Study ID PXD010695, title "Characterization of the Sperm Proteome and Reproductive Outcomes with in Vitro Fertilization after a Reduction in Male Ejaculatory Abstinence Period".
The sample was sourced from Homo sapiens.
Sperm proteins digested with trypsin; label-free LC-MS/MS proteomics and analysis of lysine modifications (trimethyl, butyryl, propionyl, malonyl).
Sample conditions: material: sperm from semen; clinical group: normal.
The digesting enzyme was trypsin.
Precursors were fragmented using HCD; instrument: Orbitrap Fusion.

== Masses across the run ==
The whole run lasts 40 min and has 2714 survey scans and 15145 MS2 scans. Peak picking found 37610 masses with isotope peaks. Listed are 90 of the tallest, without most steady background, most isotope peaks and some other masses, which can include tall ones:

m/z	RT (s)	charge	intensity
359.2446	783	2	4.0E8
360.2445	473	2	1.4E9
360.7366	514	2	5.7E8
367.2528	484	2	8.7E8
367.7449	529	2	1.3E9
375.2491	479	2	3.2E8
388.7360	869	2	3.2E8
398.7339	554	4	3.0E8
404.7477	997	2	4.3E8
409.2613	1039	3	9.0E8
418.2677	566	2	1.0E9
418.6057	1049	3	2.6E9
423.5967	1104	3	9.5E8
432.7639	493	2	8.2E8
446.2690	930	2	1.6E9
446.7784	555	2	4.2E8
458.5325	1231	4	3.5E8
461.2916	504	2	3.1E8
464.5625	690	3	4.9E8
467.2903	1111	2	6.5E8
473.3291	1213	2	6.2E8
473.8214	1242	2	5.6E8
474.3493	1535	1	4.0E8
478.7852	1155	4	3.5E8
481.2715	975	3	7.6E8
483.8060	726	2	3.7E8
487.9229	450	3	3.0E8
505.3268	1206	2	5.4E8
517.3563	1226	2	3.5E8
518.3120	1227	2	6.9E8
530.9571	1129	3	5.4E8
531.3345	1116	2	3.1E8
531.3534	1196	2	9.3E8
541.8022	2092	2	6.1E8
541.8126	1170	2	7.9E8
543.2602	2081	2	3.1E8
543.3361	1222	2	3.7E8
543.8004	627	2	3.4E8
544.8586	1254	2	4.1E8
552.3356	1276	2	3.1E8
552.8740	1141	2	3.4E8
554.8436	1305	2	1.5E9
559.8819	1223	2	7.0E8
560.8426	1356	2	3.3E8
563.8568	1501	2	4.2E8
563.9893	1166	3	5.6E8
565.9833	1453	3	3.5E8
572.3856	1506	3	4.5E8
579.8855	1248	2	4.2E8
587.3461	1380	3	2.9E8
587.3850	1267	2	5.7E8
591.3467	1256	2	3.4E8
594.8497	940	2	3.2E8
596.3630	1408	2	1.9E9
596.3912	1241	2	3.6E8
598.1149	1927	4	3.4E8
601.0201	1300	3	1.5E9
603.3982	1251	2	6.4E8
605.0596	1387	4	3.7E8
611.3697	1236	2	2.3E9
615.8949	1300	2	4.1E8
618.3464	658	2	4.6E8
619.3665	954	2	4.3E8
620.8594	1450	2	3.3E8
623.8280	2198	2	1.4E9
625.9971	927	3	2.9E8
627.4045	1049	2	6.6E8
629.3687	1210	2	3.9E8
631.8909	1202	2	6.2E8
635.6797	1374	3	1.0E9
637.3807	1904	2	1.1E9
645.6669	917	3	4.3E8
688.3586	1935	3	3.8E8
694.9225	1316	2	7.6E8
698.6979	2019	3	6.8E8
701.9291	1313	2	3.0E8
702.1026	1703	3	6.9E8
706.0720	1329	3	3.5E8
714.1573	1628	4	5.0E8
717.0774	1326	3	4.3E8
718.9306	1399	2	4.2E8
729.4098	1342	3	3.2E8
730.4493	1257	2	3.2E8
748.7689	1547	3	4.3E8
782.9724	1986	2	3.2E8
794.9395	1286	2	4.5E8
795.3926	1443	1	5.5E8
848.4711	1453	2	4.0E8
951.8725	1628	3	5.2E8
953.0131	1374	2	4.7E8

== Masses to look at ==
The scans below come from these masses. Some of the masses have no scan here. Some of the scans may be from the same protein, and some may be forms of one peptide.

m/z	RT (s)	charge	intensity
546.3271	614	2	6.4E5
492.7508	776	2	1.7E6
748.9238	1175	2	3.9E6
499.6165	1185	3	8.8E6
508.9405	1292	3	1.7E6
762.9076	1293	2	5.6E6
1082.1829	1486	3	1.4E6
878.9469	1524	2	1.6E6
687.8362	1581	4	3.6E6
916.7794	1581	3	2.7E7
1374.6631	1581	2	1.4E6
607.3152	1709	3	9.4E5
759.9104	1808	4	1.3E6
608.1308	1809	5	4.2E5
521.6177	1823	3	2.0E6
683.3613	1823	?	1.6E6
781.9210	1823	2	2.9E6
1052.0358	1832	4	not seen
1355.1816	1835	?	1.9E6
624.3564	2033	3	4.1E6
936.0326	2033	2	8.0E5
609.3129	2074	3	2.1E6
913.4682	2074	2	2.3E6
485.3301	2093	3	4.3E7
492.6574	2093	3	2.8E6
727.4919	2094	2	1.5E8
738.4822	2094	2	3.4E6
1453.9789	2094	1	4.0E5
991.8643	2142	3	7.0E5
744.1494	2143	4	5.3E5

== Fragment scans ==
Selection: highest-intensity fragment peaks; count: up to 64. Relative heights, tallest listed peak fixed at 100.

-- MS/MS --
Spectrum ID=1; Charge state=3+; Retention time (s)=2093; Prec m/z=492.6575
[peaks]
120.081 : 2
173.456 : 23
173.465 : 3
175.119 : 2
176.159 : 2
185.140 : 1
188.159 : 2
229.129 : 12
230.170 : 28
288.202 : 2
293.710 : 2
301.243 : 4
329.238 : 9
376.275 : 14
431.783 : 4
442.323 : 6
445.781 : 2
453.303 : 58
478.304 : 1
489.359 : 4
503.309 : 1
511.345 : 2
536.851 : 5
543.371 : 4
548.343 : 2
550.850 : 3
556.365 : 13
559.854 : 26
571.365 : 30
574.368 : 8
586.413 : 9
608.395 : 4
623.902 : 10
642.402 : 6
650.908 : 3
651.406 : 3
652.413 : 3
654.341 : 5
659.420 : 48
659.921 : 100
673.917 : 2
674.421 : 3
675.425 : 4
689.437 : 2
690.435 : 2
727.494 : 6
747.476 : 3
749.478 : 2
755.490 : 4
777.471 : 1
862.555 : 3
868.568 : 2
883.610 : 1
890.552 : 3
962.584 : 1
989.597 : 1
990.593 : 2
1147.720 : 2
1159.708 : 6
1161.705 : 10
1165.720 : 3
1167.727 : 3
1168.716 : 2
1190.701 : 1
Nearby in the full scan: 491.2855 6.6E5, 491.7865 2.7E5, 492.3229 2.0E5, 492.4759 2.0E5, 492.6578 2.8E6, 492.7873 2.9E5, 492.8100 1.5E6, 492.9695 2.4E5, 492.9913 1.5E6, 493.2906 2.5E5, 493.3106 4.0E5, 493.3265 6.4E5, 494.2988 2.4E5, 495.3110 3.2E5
Peptide: no confident match

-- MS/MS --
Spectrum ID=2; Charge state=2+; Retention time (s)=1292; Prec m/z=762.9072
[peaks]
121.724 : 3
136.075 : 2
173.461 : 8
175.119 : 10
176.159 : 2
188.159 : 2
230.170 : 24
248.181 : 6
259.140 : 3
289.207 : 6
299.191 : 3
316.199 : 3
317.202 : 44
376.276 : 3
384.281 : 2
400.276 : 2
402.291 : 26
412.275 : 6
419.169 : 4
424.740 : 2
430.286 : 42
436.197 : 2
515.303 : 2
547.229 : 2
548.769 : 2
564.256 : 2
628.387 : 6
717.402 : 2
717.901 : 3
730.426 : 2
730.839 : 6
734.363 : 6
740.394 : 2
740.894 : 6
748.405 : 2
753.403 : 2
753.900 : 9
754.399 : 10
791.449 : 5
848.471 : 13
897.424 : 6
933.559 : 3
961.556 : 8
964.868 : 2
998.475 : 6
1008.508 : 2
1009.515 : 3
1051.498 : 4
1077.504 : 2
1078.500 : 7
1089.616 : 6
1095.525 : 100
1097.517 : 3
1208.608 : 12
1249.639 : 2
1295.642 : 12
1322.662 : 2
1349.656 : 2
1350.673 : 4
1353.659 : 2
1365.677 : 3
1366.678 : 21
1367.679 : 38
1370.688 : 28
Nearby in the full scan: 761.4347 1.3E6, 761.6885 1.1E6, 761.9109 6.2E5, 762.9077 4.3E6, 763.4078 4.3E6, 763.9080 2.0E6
Peptide: [+229.1629]-SIPTYGLQC[+57.0215]TR - 99%
Source protein: Fatty acid synthase (FASN, P49327)
Peak labels: 175.119 = y1; 436.197 = y3; 564.256 = y4; 734.363 = y6; 897.424 = y7; 998.475 = y8; 1095.525 = y9; 1208.608 = y10; 317.202 = b1; 430.286 = b2; 628.387 = b4; 791.449 = b5; 848.471 = b6; 961.556 = b7; 1089.616 = b8; 1249.639 = b9; 259.140 = y2-NH3; 419.169 = y3-NH3; 547.229 = y4-NH3; 1078.500 = y9-NH3; 412.275 = b2-H2O; 289.207 = a1; 402.291 = a2; 933.559 = a7; 753.900 = p-H2O++; 754.399 = p-NH3++; 136.075 = Imm-Y; 230.170 = intact tag

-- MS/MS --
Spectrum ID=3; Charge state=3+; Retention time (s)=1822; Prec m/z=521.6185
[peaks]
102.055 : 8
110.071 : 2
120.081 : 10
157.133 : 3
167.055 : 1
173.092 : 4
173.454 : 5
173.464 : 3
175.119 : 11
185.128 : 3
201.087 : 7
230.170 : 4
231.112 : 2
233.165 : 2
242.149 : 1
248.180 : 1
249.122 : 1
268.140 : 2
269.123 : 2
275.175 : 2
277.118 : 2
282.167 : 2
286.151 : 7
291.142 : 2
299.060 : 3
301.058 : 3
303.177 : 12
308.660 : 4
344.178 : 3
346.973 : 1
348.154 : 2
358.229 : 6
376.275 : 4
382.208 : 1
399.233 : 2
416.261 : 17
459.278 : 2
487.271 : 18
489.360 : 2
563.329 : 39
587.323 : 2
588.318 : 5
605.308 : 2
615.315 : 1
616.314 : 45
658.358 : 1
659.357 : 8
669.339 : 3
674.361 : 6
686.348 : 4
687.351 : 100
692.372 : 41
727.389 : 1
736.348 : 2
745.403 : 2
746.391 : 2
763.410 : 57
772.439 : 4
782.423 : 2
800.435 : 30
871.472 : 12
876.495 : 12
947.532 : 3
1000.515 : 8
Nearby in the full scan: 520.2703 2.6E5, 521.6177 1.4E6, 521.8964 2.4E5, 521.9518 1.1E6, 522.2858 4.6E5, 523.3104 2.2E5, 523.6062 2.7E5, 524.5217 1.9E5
Peptide: [+229.1629]-QEEALAEFLQR - 99%
Source protein: Vacuolar protein sorting-associated protein 18 homolog (VPS18, Q9P253)
Peak labels: 175.119 = y1; 303.177 = y2; 416.261 = y3; 563.329 = y4; 282.167 = y4++; 692.372 = y5; 763.410 = y6; 382.208 = y6++; 876.495 = y7; 947.532 = y8; 358.229 = b1; 487.271 = b2; 616.314 = b3; 687.351 = b4; 800.435 = b5; 871.472 = b6; 1000.515 = b7; 286.151 = y2-NH3; 399.233 = y3-NH3; 674.361 = y5-H2O; 745.403 = y6-H2O; 669.339 = b4-H2O; 782.423 = b5-H2O; 459.278 = a2; 588.318 = a3; 659.357 = a4; 772.439 = a5; 157.133 = AL-CO internal; 173.092 = EA-CO internal; 185.128 = AL internal; 201.087 = EA internal; 242.149 = LQ internal; 249.122 = EF-CO internal; 277.118 = EF internal; 348.154 = AEF internal; 102.055 = Imm-E; 120.081 = Imm-F; 230.170 = intact tag

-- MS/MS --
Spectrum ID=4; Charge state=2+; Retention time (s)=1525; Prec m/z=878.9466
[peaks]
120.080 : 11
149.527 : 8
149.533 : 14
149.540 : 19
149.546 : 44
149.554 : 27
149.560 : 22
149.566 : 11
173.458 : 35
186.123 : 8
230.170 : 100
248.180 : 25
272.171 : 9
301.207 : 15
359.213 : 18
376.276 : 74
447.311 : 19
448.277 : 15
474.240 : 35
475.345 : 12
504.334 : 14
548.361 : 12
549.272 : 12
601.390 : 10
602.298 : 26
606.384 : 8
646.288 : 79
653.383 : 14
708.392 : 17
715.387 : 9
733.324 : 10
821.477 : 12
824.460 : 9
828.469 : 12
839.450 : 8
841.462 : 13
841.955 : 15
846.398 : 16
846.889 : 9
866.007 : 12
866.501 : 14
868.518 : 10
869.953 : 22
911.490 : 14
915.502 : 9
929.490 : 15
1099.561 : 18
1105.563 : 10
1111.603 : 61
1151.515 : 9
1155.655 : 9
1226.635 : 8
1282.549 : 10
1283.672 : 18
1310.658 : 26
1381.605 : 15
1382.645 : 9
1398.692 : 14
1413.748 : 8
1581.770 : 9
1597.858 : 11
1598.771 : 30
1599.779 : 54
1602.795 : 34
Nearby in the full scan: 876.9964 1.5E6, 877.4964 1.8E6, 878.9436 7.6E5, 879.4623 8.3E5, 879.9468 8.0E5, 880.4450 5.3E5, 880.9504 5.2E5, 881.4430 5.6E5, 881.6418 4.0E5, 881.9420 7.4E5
Peptide: [+229.1629]-EDGN[+0.9840]SISSMMVK[+229.1629] - 99%
Source protein: Solute carrier family 15 member 2 (SLC15A2, Q16348)
Peak labels: 376.276 = y1; 475.345 = y2; 606.384 = y3; 824.460 = y5; 911.490 = y6; 1111.603 = y8; 1226.635 = y9; 1398.692 = y11; 359.213 = b1; 474.240 = b2; 646.288 = b4; 733.324 = b5; 846.398 = b6; 1151.515 = b9; 1282.549 = b10; 1381.605 = b11; 869.953 = p-H2O++; 230.170 = intact tag

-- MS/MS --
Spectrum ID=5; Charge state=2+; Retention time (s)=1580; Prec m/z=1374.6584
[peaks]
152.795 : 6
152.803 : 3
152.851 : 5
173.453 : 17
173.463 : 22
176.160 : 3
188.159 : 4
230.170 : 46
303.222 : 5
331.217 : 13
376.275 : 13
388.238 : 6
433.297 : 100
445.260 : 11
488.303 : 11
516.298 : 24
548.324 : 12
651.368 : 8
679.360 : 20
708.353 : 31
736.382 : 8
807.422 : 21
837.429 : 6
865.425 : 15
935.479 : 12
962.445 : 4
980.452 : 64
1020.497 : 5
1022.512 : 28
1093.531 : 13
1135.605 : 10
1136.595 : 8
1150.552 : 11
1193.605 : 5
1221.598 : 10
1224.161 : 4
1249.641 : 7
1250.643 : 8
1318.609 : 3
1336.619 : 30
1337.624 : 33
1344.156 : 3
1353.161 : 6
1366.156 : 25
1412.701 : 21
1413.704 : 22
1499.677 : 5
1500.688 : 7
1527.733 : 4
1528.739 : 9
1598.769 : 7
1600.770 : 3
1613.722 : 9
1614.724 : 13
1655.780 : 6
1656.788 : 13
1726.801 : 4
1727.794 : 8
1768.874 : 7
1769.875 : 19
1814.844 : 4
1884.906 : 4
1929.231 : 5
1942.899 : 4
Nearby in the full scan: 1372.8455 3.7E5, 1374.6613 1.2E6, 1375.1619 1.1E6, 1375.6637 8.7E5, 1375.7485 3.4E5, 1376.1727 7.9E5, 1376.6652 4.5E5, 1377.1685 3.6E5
Peptide: [+229.1629]-TGGAYGEDLGADYNLSQVC[+57.0215]DGK[+229.1629] - 99%
Source protein: Fatty acid synthase (FASN, P49327)
Peak labels: 376.275 = y1; 433.297 = y2; 548.324 = y3; 708.353 = y4; 807.422 = y5; 935.479 = y6; 1022.512 = y7; 1135.605 = y8; 1249.641 = y9; 1412.701 = y10; 1527.733 = y11; 1598.769 = y12; 1655.780 = y13; 1768.874 = y14; 331.217 = b1; 388.238 = b2; 445.260 = b3; 516.298 = b4; 679.360 = b5; 736.382 = b6; 865.425 = b7; 980.452 = b8; 1093.531 = b9; 1150.552 = b10; 1221.598 = b11; 1336.619 = b12; 1499.677 = b13; 1613.722 = b14; 1726.801 = b15; 962.445 = b8-H2O; 1318.609 = b12-H2O; 303.222 = a1; 488.303 = a4; 651.368 = a5; 837.429 = a7; 1193.605 = a11; 1366.156 = p-NH3++; 230.170 = intact tag; 1250.643 = y9 isotope; 1337.624 = b12 isotope; 1413.704 = y10 isotope; 1500.688 = b13 isotope; 1614.724 = b14 isotope; 1727.794 = b15 isotope

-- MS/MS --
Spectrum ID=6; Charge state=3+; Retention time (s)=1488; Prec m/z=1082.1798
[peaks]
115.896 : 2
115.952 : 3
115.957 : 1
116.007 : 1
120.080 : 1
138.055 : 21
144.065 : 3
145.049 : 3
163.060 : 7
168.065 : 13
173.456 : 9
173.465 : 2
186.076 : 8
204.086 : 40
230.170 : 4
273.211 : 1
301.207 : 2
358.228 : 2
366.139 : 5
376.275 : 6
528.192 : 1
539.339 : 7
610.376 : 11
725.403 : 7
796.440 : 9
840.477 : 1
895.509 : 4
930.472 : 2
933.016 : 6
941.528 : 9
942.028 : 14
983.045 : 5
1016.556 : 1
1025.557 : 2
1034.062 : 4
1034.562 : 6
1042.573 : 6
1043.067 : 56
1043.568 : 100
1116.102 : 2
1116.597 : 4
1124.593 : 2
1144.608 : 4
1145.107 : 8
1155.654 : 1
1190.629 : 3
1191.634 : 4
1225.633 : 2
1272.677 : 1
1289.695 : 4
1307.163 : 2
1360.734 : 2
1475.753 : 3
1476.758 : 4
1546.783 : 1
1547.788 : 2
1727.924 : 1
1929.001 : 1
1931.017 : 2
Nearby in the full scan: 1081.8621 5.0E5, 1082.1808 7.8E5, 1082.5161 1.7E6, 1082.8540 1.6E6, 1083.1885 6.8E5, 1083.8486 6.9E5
Peptide: [+229.1629]-AGPN[+1362.4808]GTLFVADAYK[+229.1629] - 90%
Source protein: Adipocyte plasma membrane-associated protein (APMAP, Q9HDC9)
Peak labels: 376.275 = y1; 539.339 = y2; 610.376 = y3; 725.403 = y4; 796.440 = y5; 895.509 = y6; 1042.573 = y7; 1155.654 = y8; 301.207 = b1; 358.228 = b2; 840.477 = b7; 1272.677 = b11; 1025.557 = y7-NH3; 273.211 = a1; 138.055 = ox HexNAc fragment; 144.065 = ox HexNAc fragment; 168.065 = ox HexNAc-2H2O; 186.076 = ox HexNAc-H2O; 204.086 = ox HexNAc; 366.139 = ox HexHexNAc; 528.192 = ox Hex2HexNAc; 941.528 = Y0++; 1043.067 = Y1++; 1116.102 = Y1+Fuc++; 1144.608 = Y2++; 1225.633 = Y3++; 120.080 = Imm-F; 230.170 = intact tag; 942.028 = Y0++ isotope; 1043.568 = Y1++ isotope; 1116.597 = Y1+Fuc++ isotope; 1145.107 = Y2++ isotope

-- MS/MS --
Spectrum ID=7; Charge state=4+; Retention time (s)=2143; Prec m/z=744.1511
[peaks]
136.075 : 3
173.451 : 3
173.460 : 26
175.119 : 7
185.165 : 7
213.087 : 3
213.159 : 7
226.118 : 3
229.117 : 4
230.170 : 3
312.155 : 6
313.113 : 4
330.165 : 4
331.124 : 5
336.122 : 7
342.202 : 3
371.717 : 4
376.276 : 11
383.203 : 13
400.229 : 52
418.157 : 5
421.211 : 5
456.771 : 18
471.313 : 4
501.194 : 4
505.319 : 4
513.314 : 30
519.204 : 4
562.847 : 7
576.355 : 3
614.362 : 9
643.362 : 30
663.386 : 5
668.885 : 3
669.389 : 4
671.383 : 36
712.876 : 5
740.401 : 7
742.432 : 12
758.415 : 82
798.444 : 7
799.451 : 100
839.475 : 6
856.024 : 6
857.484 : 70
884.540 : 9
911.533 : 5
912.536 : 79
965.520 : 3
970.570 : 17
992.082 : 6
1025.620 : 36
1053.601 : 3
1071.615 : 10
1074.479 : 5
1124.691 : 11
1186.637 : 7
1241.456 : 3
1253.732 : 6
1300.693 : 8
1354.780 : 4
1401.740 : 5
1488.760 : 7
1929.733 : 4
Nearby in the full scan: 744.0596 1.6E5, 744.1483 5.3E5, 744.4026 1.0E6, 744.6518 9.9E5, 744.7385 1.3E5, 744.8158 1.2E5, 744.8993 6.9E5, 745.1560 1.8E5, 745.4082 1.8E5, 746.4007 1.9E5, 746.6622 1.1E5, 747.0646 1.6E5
Peptide: [+229.1629]-GAIGDVGILVETMSTNDTIVSGTLPQR - 99%
Source protein: Fatty acid synthase (FASN, P49327)
Peak labels: 175.119 = y1; 400.229 = y3; 513.314 = y4; 614.362 = y5; 671.383 = y6; 758.415 = y7; 857.484 = y8; 970.570 = y9; 1071.615 = y10; 1186.637 = y11; 1300.693 = y12; 1401.740 = y13; 1488.760 = y14; 471.313 = b3; 643.362 = b5; 742.432 = b6; 799.451 = b7; 912.536 = b8; 1025.620 = b9; 1124.691 = b10; 1253.732 = b11; 1354.780 = b12; 383.203 = y3-NH3; 740.401 = y7-H2O; 839.475 = y8-H2O; 1053.601 = y10-H2O; 884.540 = a8; 185.165 = LV-CO internal; 213.159 = LV internal; 226.118 = PQ internal; 229.117 = VE internal; 312.155 = VET-H2O internal; 313.113 = TND-H2O internal; 330.165 = VET internal; 331.124 = TND internal; 342.202 = LVE internal; 418.157 = STND internal; 230.170 = intact tag

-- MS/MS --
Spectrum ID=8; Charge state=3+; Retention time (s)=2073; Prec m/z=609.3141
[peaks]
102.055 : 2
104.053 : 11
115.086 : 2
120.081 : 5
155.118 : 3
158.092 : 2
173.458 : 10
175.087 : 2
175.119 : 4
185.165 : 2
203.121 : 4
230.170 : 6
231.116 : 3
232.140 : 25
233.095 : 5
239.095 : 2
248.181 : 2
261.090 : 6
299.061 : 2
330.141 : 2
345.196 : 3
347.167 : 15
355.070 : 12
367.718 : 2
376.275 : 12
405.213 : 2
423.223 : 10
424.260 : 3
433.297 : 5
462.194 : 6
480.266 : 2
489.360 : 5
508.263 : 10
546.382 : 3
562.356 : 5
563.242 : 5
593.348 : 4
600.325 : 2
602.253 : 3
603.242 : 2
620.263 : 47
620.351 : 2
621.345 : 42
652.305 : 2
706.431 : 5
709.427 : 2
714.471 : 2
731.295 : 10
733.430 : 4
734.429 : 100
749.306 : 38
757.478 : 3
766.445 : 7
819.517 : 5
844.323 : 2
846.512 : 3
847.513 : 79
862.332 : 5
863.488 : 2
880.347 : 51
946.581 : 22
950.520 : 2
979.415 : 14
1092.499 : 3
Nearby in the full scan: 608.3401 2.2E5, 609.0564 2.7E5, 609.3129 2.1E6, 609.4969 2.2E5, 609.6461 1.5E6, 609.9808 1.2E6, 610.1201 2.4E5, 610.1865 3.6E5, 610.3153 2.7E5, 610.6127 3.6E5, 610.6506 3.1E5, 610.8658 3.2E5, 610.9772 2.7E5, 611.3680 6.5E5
Peptide: [+229.1629]-DYLLLVMEGTDDGR - 99%
Source protein: Adipocyte plasma membrane-associated protein (APMAP, Q9HDC9)
Peak labels: 175.119 = y1; 232.140 = y2; 347.167 = y3; 462.194 = y4; 563.242 = y5; 620.263 = y6; 749.306 = y7; 880.347 = y8; 979.415 = y9; 1092.499 = y10; 345.196 = b1; 508.263 = b2; 621.345 = b3; 734.429 = b4; 847.513 = b5; 946.581 = b6; 158.092 = y1-NH3; 330.141 = y3-NH3; 602.253 = y6-H2O; 603.242 = y6-NH3; 731.295 = y7-H2O; 862.332 = y8-H2O; 480.266 = a2; 593.348 = a3; 706.431 = a4; 819.517 = a5; 203.121 = VM-CO internal; 231.116 = VM internal; 233.095 = ME-CO internal; 261.090 = ME internal; 102.055 = Imm-E; 104.053 = Imm-M; 230.170 = intact tag

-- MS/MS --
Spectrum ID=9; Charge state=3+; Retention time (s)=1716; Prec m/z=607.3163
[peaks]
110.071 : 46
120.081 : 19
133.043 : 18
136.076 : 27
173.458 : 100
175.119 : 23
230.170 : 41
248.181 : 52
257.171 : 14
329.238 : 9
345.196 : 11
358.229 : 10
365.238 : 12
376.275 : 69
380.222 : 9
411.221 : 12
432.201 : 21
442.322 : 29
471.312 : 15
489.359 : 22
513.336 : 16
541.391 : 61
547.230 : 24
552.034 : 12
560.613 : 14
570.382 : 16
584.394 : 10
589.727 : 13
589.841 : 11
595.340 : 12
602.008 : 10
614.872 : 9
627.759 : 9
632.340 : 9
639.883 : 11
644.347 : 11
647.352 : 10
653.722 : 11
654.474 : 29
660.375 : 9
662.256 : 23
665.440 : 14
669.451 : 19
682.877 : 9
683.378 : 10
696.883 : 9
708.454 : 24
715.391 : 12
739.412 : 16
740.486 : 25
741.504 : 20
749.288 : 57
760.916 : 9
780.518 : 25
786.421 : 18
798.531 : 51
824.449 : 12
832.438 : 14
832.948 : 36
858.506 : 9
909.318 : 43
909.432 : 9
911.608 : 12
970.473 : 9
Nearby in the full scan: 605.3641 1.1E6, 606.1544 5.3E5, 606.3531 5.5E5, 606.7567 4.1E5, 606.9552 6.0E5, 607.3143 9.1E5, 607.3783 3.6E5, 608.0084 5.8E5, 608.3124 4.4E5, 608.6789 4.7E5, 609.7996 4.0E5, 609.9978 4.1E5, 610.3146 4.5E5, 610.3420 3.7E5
Peptide: [+229.1629]-VIVLSGLC[+57.0215]SN[+0.9840]DC[+57.0215]PR - 99%
Source protein: T-cell immunomodulatory protein (ITFG1, Q8TB96)
Peak labels: 175.119 = y1; 432.201 = y3; 547.230 = y4; 662.256 = y5; 749.288 = y6; 909.318 = y7; 329.238 = b1; 442.322 = b2; 541.391 = b3; 654.474 = b4; 741.504 = b5; 798.531 = b6; 911.608 = b7; 780.518 = b6-H2O; 133.043 = Imm-C(cam); 230.170 = intact tag

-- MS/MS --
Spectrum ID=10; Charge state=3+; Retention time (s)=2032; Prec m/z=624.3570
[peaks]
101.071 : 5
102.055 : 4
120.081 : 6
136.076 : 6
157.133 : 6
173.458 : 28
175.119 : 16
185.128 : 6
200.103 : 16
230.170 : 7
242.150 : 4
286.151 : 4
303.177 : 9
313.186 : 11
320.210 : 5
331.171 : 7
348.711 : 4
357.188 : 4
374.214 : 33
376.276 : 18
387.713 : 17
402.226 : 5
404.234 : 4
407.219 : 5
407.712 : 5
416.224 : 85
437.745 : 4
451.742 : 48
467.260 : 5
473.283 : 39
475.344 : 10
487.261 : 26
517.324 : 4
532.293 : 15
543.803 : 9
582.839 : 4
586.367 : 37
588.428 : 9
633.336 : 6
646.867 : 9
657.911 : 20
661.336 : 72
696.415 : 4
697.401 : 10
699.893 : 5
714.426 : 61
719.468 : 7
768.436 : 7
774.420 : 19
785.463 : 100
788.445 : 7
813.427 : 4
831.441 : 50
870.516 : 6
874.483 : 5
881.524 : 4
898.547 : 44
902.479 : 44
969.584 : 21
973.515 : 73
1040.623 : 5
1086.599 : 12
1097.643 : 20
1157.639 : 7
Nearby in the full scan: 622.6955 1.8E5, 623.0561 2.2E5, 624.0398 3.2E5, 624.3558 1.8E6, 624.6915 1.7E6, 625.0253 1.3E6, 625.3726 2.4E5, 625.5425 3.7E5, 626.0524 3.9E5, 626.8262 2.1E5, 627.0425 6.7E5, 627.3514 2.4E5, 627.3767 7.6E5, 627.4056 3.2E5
Peptide: [+229.1629]-SSQELGAALAQLVAQR - 99%
Source protein: 6-phosphogluconolactonase (PGLS, O95336)
Peak labels: 175.119 = y1; 303.177 = y2; 374.214 = y3; 473.283 = y4; 586.367 = y5; 714.426 = y6; 785.463 = y7; 898.547 = y8; 969.584 = y9; 1040.623 = y10; 1097.643 = y11; 404.234 = b2; 532.293 = b3; 661.336 = b4; 774.420 = b5; 831.441 = b6; 902.479 = b7; 973.515 = b8; 1086.599 = b9; 1157.639 = b10; 286.151 = y2-NH3; 357.188 = y3-NH3; 697.401 = y6-NH3; 768.436 = y7-NH3; 881.524 = y8-NH3; 813.427 = b6-H2O; 633.336 = a4; 874.483 = a7; 157.133 = AL-CO internal; 185.128 = AL internal; 200.103 = AQ internal; 242.150 = QL internal; 313.186 = LAQ internal; 101.071 = Imm-Q; 102.055 = Imm-E; 230.170 = intact tag

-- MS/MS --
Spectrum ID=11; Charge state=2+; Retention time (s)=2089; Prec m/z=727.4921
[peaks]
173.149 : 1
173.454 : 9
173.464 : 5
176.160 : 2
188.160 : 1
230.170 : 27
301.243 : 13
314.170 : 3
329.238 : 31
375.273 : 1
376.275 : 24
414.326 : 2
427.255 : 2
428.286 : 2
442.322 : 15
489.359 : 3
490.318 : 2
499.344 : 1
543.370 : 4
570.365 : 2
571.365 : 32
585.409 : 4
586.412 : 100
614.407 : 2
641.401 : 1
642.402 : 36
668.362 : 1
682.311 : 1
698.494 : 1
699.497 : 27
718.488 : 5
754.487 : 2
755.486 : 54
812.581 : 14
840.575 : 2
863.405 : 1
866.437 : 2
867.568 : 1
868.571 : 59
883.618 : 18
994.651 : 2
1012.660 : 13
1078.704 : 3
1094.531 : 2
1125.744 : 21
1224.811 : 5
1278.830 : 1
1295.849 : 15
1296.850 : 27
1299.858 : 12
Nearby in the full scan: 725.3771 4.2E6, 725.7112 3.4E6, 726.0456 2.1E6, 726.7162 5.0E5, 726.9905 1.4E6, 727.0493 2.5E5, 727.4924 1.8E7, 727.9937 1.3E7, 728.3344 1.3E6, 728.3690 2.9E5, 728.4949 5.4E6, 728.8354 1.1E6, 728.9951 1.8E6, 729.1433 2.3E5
Peptide: [+229.1629]-VLEALLPLK[+229.1629] - 99%
Source protein: Fatty acid synthase (FASN, P49327)
Peak labels: 376.275 = y1; 489.359 = y2; 586.412 = y3; 699.497 = y4; 812.581 = y5; 883.618 = y6; 1012.660 = y7; 1125.744 = y8; 329.238 = b1; 442.322 = b2; 571.365 = b3; 642.402 = b4; 755.486 = b5; 868.571 = b6; 1078.704 = b8; 994.651 = y7-H2O; 301.243 = a1; 414.326 = a2; 543.370 = a3; 614.407 = a4; 840.575 = a6; 718.488 = p-H2O++; 314.170 = LEA internal; 427.255 = LEAL internal; 230.170 = intact tag

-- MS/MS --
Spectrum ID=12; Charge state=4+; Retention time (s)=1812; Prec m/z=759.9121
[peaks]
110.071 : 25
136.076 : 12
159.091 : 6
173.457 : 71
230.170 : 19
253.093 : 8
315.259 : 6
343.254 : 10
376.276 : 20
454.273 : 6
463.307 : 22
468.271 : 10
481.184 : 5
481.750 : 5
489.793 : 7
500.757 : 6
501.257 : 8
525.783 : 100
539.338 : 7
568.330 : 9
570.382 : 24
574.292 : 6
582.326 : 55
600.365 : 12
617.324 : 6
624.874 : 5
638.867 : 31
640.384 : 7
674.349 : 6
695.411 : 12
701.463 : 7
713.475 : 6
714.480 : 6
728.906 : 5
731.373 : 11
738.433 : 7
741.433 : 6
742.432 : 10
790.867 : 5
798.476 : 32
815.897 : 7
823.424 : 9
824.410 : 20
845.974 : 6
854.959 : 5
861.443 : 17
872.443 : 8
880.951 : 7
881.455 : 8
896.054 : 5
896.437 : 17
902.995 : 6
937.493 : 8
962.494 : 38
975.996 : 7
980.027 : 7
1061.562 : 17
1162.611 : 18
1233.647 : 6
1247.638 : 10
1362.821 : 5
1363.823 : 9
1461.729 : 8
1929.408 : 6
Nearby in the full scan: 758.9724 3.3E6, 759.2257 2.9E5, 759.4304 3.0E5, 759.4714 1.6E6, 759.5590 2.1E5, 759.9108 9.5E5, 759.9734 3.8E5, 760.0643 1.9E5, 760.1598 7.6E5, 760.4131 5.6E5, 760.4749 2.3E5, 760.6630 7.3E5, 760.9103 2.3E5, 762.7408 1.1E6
Peptide: [+229.1629]-IVGAPMHDLLLWNNATVTTC[+57.0215]HSK[+229.1629] - 99%
Source protein: C-1-tetrahydrofolate synthase, cytoplasmic (MTHFD1, P11586)
Peak labels: 376.276 = y1; 463.307 = y2; 600.365 = y3; 861.443 = y5; 962.494 = y6; 481.750 = y6++; 1061.562 = y7; 1162.611 = y8; 1233.647 = y9; 617.324 = y9++; 674.349 = y10++; 1461.729 = y11; 731.373 = y11++; 824.410 = y12++; 880.951 = y13++; 937.493 = y14++; 343.254 = b1; 570.382 = b4; 798.476 = b6; 468.271 = b7++; 525.783 = b8++; 582.326 = b9++; 638.867 = b10++; 695.411 = b11++; 815.897 = y12-NH3++; 872.443 = y13-NH3++; 980.027 = b16-NH3++; 315.259 = a1; 253.093 = HD internal; 481.184 = PMHD internal; 110.071 = Imm-H; 159.091 = Imm-W; 230.170 = intact tag; 881.455 = y13++ isotope

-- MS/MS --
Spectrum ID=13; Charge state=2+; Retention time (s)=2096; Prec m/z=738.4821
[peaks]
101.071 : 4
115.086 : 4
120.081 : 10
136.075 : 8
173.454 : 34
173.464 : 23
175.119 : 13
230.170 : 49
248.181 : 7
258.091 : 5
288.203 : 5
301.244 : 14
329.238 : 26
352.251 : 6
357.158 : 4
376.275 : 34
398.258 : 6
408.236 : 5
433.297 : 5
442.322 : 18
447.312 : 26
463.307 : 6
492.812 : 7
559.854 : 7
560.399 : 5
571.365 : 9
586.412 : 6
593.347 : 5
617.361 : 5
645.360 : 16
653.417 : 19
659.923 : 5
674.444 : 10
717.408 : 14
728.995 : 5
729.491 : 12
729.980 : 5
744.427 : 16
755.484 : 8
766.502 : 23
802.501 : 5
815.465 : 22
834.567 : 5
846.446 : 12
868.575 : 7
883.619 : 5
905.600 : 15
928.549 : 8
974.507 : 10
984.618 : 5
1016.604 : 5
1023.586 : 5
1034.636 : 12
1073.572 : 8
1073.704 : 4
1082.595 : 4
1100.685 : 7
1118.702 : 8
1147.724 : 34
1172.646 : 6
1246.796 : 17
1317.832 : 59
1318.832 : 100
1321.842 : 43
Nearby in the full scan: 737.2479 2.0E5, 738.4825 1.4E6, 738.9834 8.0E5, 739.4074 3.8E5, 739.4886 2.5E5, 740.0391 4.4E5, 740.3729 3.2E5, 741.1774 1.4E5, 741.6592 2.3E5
Peptide: unidentified

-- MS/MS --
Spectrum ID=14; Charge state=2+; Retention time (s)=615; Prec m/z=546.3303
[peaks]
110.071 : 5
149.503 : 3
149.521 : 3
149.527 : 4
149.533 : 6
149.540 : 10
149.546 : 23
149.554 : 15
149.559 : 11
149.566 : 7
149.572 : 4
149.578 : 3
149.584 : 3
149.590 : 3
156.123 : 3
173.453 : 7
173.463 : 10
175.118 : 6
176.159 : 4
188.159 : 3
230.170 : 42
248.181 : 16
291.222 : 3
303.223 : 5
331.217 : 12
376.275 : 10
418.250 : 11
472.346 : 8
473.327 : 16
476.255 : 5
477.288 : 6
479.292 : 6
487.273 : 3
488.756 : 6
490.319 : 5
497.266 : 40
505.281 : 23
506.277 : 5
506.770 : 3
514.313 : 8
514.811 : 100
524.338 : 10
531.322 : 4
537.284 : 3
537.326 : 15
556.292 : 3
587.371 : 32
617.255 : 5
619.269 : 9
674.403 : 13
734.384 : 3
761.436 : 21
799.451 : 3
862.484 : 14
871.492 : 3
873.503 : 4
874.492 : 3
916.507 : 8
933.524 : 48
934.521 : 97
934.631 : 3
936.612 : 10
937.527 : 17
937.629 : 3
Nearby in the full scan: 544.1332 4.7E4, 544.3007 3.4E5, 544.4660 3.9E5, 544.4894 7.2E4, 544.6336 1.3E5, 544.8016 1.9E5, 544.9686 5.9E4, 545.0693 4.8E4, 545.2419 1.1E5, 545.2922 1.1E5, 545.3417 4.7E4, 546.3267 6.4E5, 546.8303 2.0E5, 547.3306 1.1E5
Peptide: [+229.1629]-TSSPGGK[+229.1629] - 90%
Source protein: Ras-associated and pleckstrin homology domains-containing protein 1 (RAPH1, Q70E73)
Peak labels: 376.275 = y1; 490.319 = y3; 587.371 = y4; 674.403 = y5; 761.436 = y6; 331.217 = b1; 418.250 = b2; 505.281 = b3; 487.273 = b3-H2O; 303.223 = a1; 477.288 = a3; 537.326 = p-H2O++; 230.170 = intact tag

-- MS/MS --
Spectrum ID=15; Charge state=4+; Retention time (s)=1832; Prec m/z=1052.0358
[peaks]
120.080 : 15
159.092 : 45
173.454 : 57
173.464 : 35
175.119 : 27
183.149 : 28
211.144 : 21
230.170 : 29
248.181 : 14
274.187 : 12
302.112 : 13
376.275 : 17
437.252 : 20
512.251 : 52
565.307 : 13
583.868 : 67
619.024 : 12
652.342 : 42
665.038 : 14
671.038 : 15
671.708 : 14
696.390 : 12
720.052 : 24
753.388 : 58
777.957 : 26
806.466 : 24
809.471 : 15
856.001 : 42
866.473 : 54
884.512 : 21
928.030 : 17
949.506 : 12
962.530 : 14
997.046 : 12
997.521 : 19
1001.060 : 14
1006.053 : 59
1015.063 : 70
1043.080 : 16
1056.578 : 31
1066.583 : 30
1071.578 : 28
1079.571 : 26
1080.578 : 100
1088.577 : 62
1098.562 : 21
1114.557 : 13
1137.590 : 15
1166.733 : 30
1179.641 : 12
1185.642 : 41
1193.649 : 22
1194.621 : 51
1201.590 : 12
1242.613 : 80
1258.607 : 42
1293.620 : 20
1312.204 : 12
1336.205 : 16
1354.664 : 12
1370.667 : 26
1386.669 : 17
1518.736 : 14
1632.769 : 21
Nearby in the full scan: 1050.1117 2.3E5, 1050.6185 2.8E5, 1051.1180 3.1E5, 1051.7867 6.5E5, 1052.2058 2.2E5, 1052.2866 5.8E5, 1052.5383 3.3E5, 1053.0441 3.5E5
Peptide: [+229.1629]-EHSLIK[+229.1629]PYQGVGSSSM[+15.9949]PLWDFQGSTMLTSQYVR with an M+1 precursor - 50%; else [+229.1629]-EHSLIK[+229.1629]PYQGVGSSSMPLWDFQGSTM[+15.9949]LTSQYVR with an M+1 precursor - 45%
These differ only in where the modification sits.
Source protein: Vesicular integral-membrane protein VIP36 (LMAN2, Q12907)
Peak labels (first sequence): 175.119 = y1; 274.187 = y2; 437.252 = y3; 565.307 = y4; 652.342 = y5; 753.388 = y6; 866.473 = y7; 997.521 = y8; 1098.562 = y9; 1242.613 = y11; 1370.667 = y12; 1632.769 = y14; 696.390 = b4; 809.471 = b5; 1166.733 = b6; 583.868 = b6++; 777.957 = b9++; 806.466 = b10++; 856.001 = b11++; 884.512 = b12++; 928.030 = b13++; 619.024 = b13+++; 1015.063 = b15++; 1088.577 = b16++; 1193.649 = b18++; 962.530 = b14-H2O++; 1006.053 = b15-H2O++; 1079.571 = b16-H2O++; 183.149 = PL-CO internal; 211.144 = PL internal; 302.112 = WD internal; 512.251 = PLWD internal; 120.080 = Imm-F; 159.092 = Imm-W; 230.170 = intact tag

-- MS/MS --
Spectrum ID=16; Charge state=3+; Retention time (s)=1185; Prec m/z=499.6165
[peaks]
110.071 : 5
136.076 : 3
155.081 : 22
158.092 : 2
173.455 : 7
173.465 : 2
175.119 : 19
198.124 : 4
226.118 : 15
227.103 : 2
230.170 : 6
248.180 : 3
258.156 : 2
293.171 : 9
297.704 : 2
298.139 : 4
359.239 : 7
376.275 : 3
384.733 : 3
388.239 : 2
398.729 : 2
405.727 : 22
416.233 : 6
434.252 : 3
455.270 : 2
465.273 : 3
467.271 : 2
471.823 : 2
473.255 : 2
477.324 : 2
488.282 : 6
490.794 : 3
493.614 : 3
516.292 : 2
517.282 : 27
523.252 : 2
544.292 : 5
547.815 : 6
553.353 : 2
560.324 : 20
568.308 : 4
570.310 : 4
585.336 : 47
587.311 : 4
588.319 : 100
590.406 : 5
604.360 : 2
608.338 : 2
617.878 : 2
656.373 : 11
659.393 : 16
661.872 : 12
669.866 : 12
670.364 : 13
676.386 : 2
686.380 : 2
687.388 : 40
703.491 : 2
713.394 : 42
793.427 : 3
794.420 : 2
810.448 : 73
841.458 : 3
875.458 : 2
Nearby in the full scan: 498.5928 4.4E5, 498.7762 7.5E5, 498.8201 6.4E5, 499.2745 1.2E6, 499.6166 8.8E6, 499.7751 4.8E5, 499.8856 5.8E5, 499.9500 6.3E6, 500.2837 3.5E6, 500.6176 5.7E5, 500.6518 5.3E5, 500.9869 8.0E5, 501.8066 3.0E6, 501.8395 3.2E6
Peptide: [+229.1629]-GETAVPGAPEALR - 99%
Source protein: Glycerol-3-phosphate phosphatase (PGP, A6NDG6)
Peak labels: 175.119 = y1; 359.239 = y3; 488.282 = y4; 585.336 = y5; 293.171 = y5++; 656.373 = y6; 713.394 = y7; 810.448 = y8; 405.727 = y8++; 416.233 = b2; 517.282 = b3; 588.319 = b4; 687.388 = b5; 841.458 = b7; 158.092 = y1-NH3; 568.308 = y5-NH3; 793.427 = y8-NH3; 570.310 = b4-H2O; 388.239 = a2; 560.324 = a4; 659.393 = a5; 493.614 = p-H2O+++; 155.081 = PG internal; 226.118 = PGA internal; 227.103 = PE internal; 298.139 = APE internal; 523.252 = PGAPEA internal; 230.170 = intact tag

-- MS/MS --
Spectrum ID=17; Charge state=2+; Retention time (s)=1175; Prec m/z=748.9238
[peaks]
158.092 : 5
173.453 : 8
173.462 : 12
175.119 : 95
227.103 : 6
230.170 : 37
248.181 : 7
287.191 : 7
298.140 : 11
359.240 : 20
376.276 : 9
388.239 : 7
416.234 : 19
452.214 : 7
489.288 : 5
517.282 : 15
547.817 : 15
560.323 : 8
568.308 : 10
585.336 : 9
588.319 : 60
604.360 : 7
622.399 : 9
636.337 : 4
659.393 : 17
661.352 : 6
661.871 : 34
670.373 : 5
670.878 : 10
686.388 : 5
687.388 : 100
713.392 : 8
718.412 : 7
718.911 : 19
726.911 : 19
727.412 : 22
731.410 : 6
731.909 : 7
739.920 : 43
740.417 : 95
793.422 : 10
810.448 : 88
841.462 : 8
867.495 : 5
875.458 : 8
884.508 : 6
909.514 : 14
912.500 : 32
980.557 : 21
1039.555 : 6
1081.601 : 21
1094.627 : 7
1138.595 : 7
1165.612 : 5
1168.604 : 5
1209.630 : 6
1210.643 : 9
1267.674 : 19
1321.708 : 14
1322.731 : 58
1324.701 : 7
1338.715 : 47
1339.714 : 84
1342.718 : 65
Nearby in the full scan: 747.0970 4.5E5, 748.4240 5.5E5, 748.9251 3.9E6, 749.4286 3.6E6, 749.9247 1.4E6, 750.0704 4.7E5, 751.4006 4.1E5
Same neutral mass as scan 16, at another charge and at about the same time. The peaks in common include that scan's b4, b5, b7, y1, y3, y5, y7 and y8.
Peptide: [+229.1629]-GETAVPGAPEALR - 90%
Source protein: Glycerol-3-phosphate phosphatase (PGP, A6NDG6)
Peak labels: 175.119 = y1; 359.240 = y3; 585.336 = y5; 713.392 = y7; 810.448 = y8; 909.514 = y9; 980.557 = y10; 1081.601 = y11; 1210.643 = y12; 287.191 = b1; 416.234 = b2; 517.282 = b3; 588.319 = b4; 687.388 = b5; 841.462 = b7; 912.500 = b8; 1138.595 = b10; 1209.630 = b11; 158.092 = y1-NH3; 568.308 = y5-NH3; 793.422 = y8-NH3; 388.239 = a2; 489.288 = a3; 560.323 = a4; 659.393 = a5; 884.508 = a8; 227.103 = PE internal; 298.140 = APE internal; 452.214 = PGAPE internal; 230.170 = intact tag

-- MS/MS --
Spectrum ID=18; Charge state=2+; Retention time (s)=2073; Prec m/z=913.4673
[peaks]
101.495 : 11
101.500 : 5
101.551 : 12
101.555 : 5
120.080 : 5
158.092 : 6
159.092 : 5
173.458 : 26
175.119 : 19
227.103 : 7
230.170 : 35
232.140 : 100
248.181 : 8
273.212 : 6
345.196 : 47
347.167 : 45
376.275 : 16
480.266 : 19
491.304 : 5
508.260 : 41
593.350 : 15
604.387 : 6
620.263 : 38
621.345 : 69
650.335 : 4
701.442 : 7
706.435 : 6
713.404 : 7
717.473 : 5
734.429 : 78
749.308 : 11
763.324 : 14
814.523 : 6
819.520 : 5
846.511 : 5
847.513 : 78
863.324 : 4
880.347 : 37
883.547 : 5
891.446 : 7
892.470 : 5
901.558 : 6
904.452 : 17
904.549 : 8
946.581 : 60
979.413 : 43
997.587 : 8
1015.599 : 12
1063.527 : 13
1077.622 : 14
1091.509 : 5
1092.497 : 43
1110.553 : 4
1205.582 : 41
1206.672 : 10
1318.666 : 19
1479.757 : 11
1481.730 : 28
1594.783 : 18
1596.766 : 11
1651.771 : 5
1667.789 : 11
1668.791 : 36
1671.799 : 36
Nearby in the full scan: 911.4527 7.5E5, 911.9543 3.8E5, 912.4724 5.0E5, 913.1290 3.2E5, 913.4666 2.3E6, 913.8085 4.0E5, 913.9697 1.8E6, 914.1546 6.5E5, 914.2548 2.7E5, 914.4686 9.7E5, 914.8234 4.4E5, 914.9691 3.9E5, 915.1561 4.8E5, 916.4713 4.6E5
Same neutral mass as scan 8, at another charge and at about the same time. Recurring here: scan 8's y1, y2, y3, y6, y7, y8, y9 and y10.
Peptide: [+229.1629]-DYLLLVMEGTDDGR - 99%
Source protein: Adipocyte plasma membrane-associated protein (APMAP, Q9HDC9)
Peak labels: 175.119 = y1; 232.140 = y2; 347.167 = y3; 620.263 = y6; 749.308 = y7; 880.347 = y8; 979.413 = y9; 1092.497 = y10; 1205.582 = y11; 1318.666 = y12; 1481.730 = y13; 345.196 = b1; 508.260 = b2; 621.345 = b3; 734.429 = b4; 847.513 = b5; 946.581 = b6; 1077.622 = b7; 1206.672 = b8; 1479.757 = b11; 1594.783 = b12; 158.092 = y1-NH3; 863.324 = y8-NH3; 480.266 = a2; 593.350 = a3; 706.435 = a4; 819.520 = a5; 904.452 = p-H2O++; 230.170 = intact tag

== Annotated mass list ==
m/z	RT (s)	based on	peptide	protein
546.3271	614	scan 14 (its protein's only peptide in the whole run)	[+229.1629]-TSSPGGK[+229.1629]	RAPH1 (rests on one peptide)
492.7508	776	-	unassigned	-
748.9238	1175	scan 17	[+229.1629]-GETAVPGAPEALR	PGP
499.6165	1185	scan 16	[+229.1629]-GETAVPGAPEALR	PGP
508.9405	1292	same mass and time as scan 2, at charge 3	[+229.1629]-SIPTYGLQC[+57.0215]TR	FASN
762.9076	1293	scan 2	[+229.1629]-SIPTYGLQC[+57.0215]TR	FASN
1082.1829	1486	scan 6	[+229.1629]-AGPN[+1362.4808]GTLFVADAYK[+229.1629]	APMAP
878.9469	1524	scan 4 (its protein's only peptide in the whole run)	[+229.1629]-EDGN[+0.9840]SISSMMVK[+229.1629]	SLC15A2 (rests on one peptide)
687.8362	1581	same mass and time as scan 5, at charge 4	[+229.1629]-TGGAYGEDLGADYNLSQVC[+57.0215]DGK[+229.1629]	FASN
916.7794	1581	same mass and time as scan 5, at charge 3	[+229.1629]-TGGAYGEDLGADYNLSQVC[+57.0215]DGK[+229.1629]	FASN
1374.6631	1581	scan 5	[+229.1629]-TGGAYGEDLGADYNLSQVC[+57.0215]DGK[+229.1629]	FASN
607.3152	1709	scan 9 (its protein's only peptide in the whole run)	[+229.1629]-VIVLSGLC[+57.0215]SN[+0.9840]DC[+57.0215]PR	ITFG1 (rests on one peptide)
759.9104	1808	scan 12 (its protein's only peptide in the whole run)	[+229.1629]-IVGAPMHDLLLWNNATVTTC[+57.0215]HSK[+229.1629]	MTHFD1 (rests on one peptide)
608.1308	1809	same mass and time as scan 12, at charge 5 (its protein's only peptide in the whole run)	[+229.1629]-IVGAPMHDLLLWNNATVTTC[+57.0215]HSK[+229.1629]	MTHFD1 (rests on one peptide)
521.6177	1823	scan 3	[+229.1629]-QEEALAEFLQR	VPS18
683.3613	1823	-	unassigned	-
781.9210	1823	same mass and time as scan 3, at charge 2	[+229.1629]-QEEALAEFLQR	VPS18
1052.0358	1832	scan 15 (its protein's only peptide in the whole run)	[+229.1629]-EHSLIK[+229.1629]PYQGVGSSSM[+15.9949]PLWDFQGSTMLTSQYVR with an M+1 precursor (site uncertain)	LMAN2 (rests on one peptide)
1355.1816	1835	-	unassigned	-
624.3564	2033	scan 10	[+229.1629]-SSQELGAALAQLVAQR	PGLS
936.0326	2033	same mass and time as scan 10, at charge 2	[+229.1629]-SSQELGAALAQLVAQR	PGLS
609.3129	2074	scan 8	[+229.1629]-DYLLLVMEGTDDGR	APMAP
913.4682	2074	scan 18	[+229.1629]-DYLLLVMEGTDDGR	APMAP
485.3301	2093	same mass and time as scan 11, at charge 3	[+229.1629]-VLEALLPLK[+229.1629]	FASN
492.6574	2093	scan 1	unassigned	-
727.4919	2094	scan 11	[+229.1629]-VLEALLPLK[+229.1629]	FASN
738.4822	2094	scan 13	unassigned	-
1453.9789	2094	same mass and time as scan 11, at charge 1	[+229.1629]-VLEALLPLK[+229.1629]	FASN
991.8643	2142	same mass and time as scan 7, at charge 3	[+229.1629]-GAIGDVGILVETMSTNDTIVSGTLPQR	FASN
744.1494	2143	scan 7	[+229.1629]-GAIGDVGILVETMSTNDTIVSGTLPQR	FASN

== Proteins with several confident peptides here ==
- Scans 2, 5, 7 and 11: 4 peptides of Fatty acid synthase (FASN, P49327). These scans cover residues 2061-2087, 2265-2275, 2383-2391 and 2450-2471 of its 2511 residues.
- Scans 6, 8 and 18: 2 peptides of Adipocyte plasma membrane-associated protein (APMAP, Q9HDC9). These scans cover residues 157-170 and 225-238 of its 416 residues.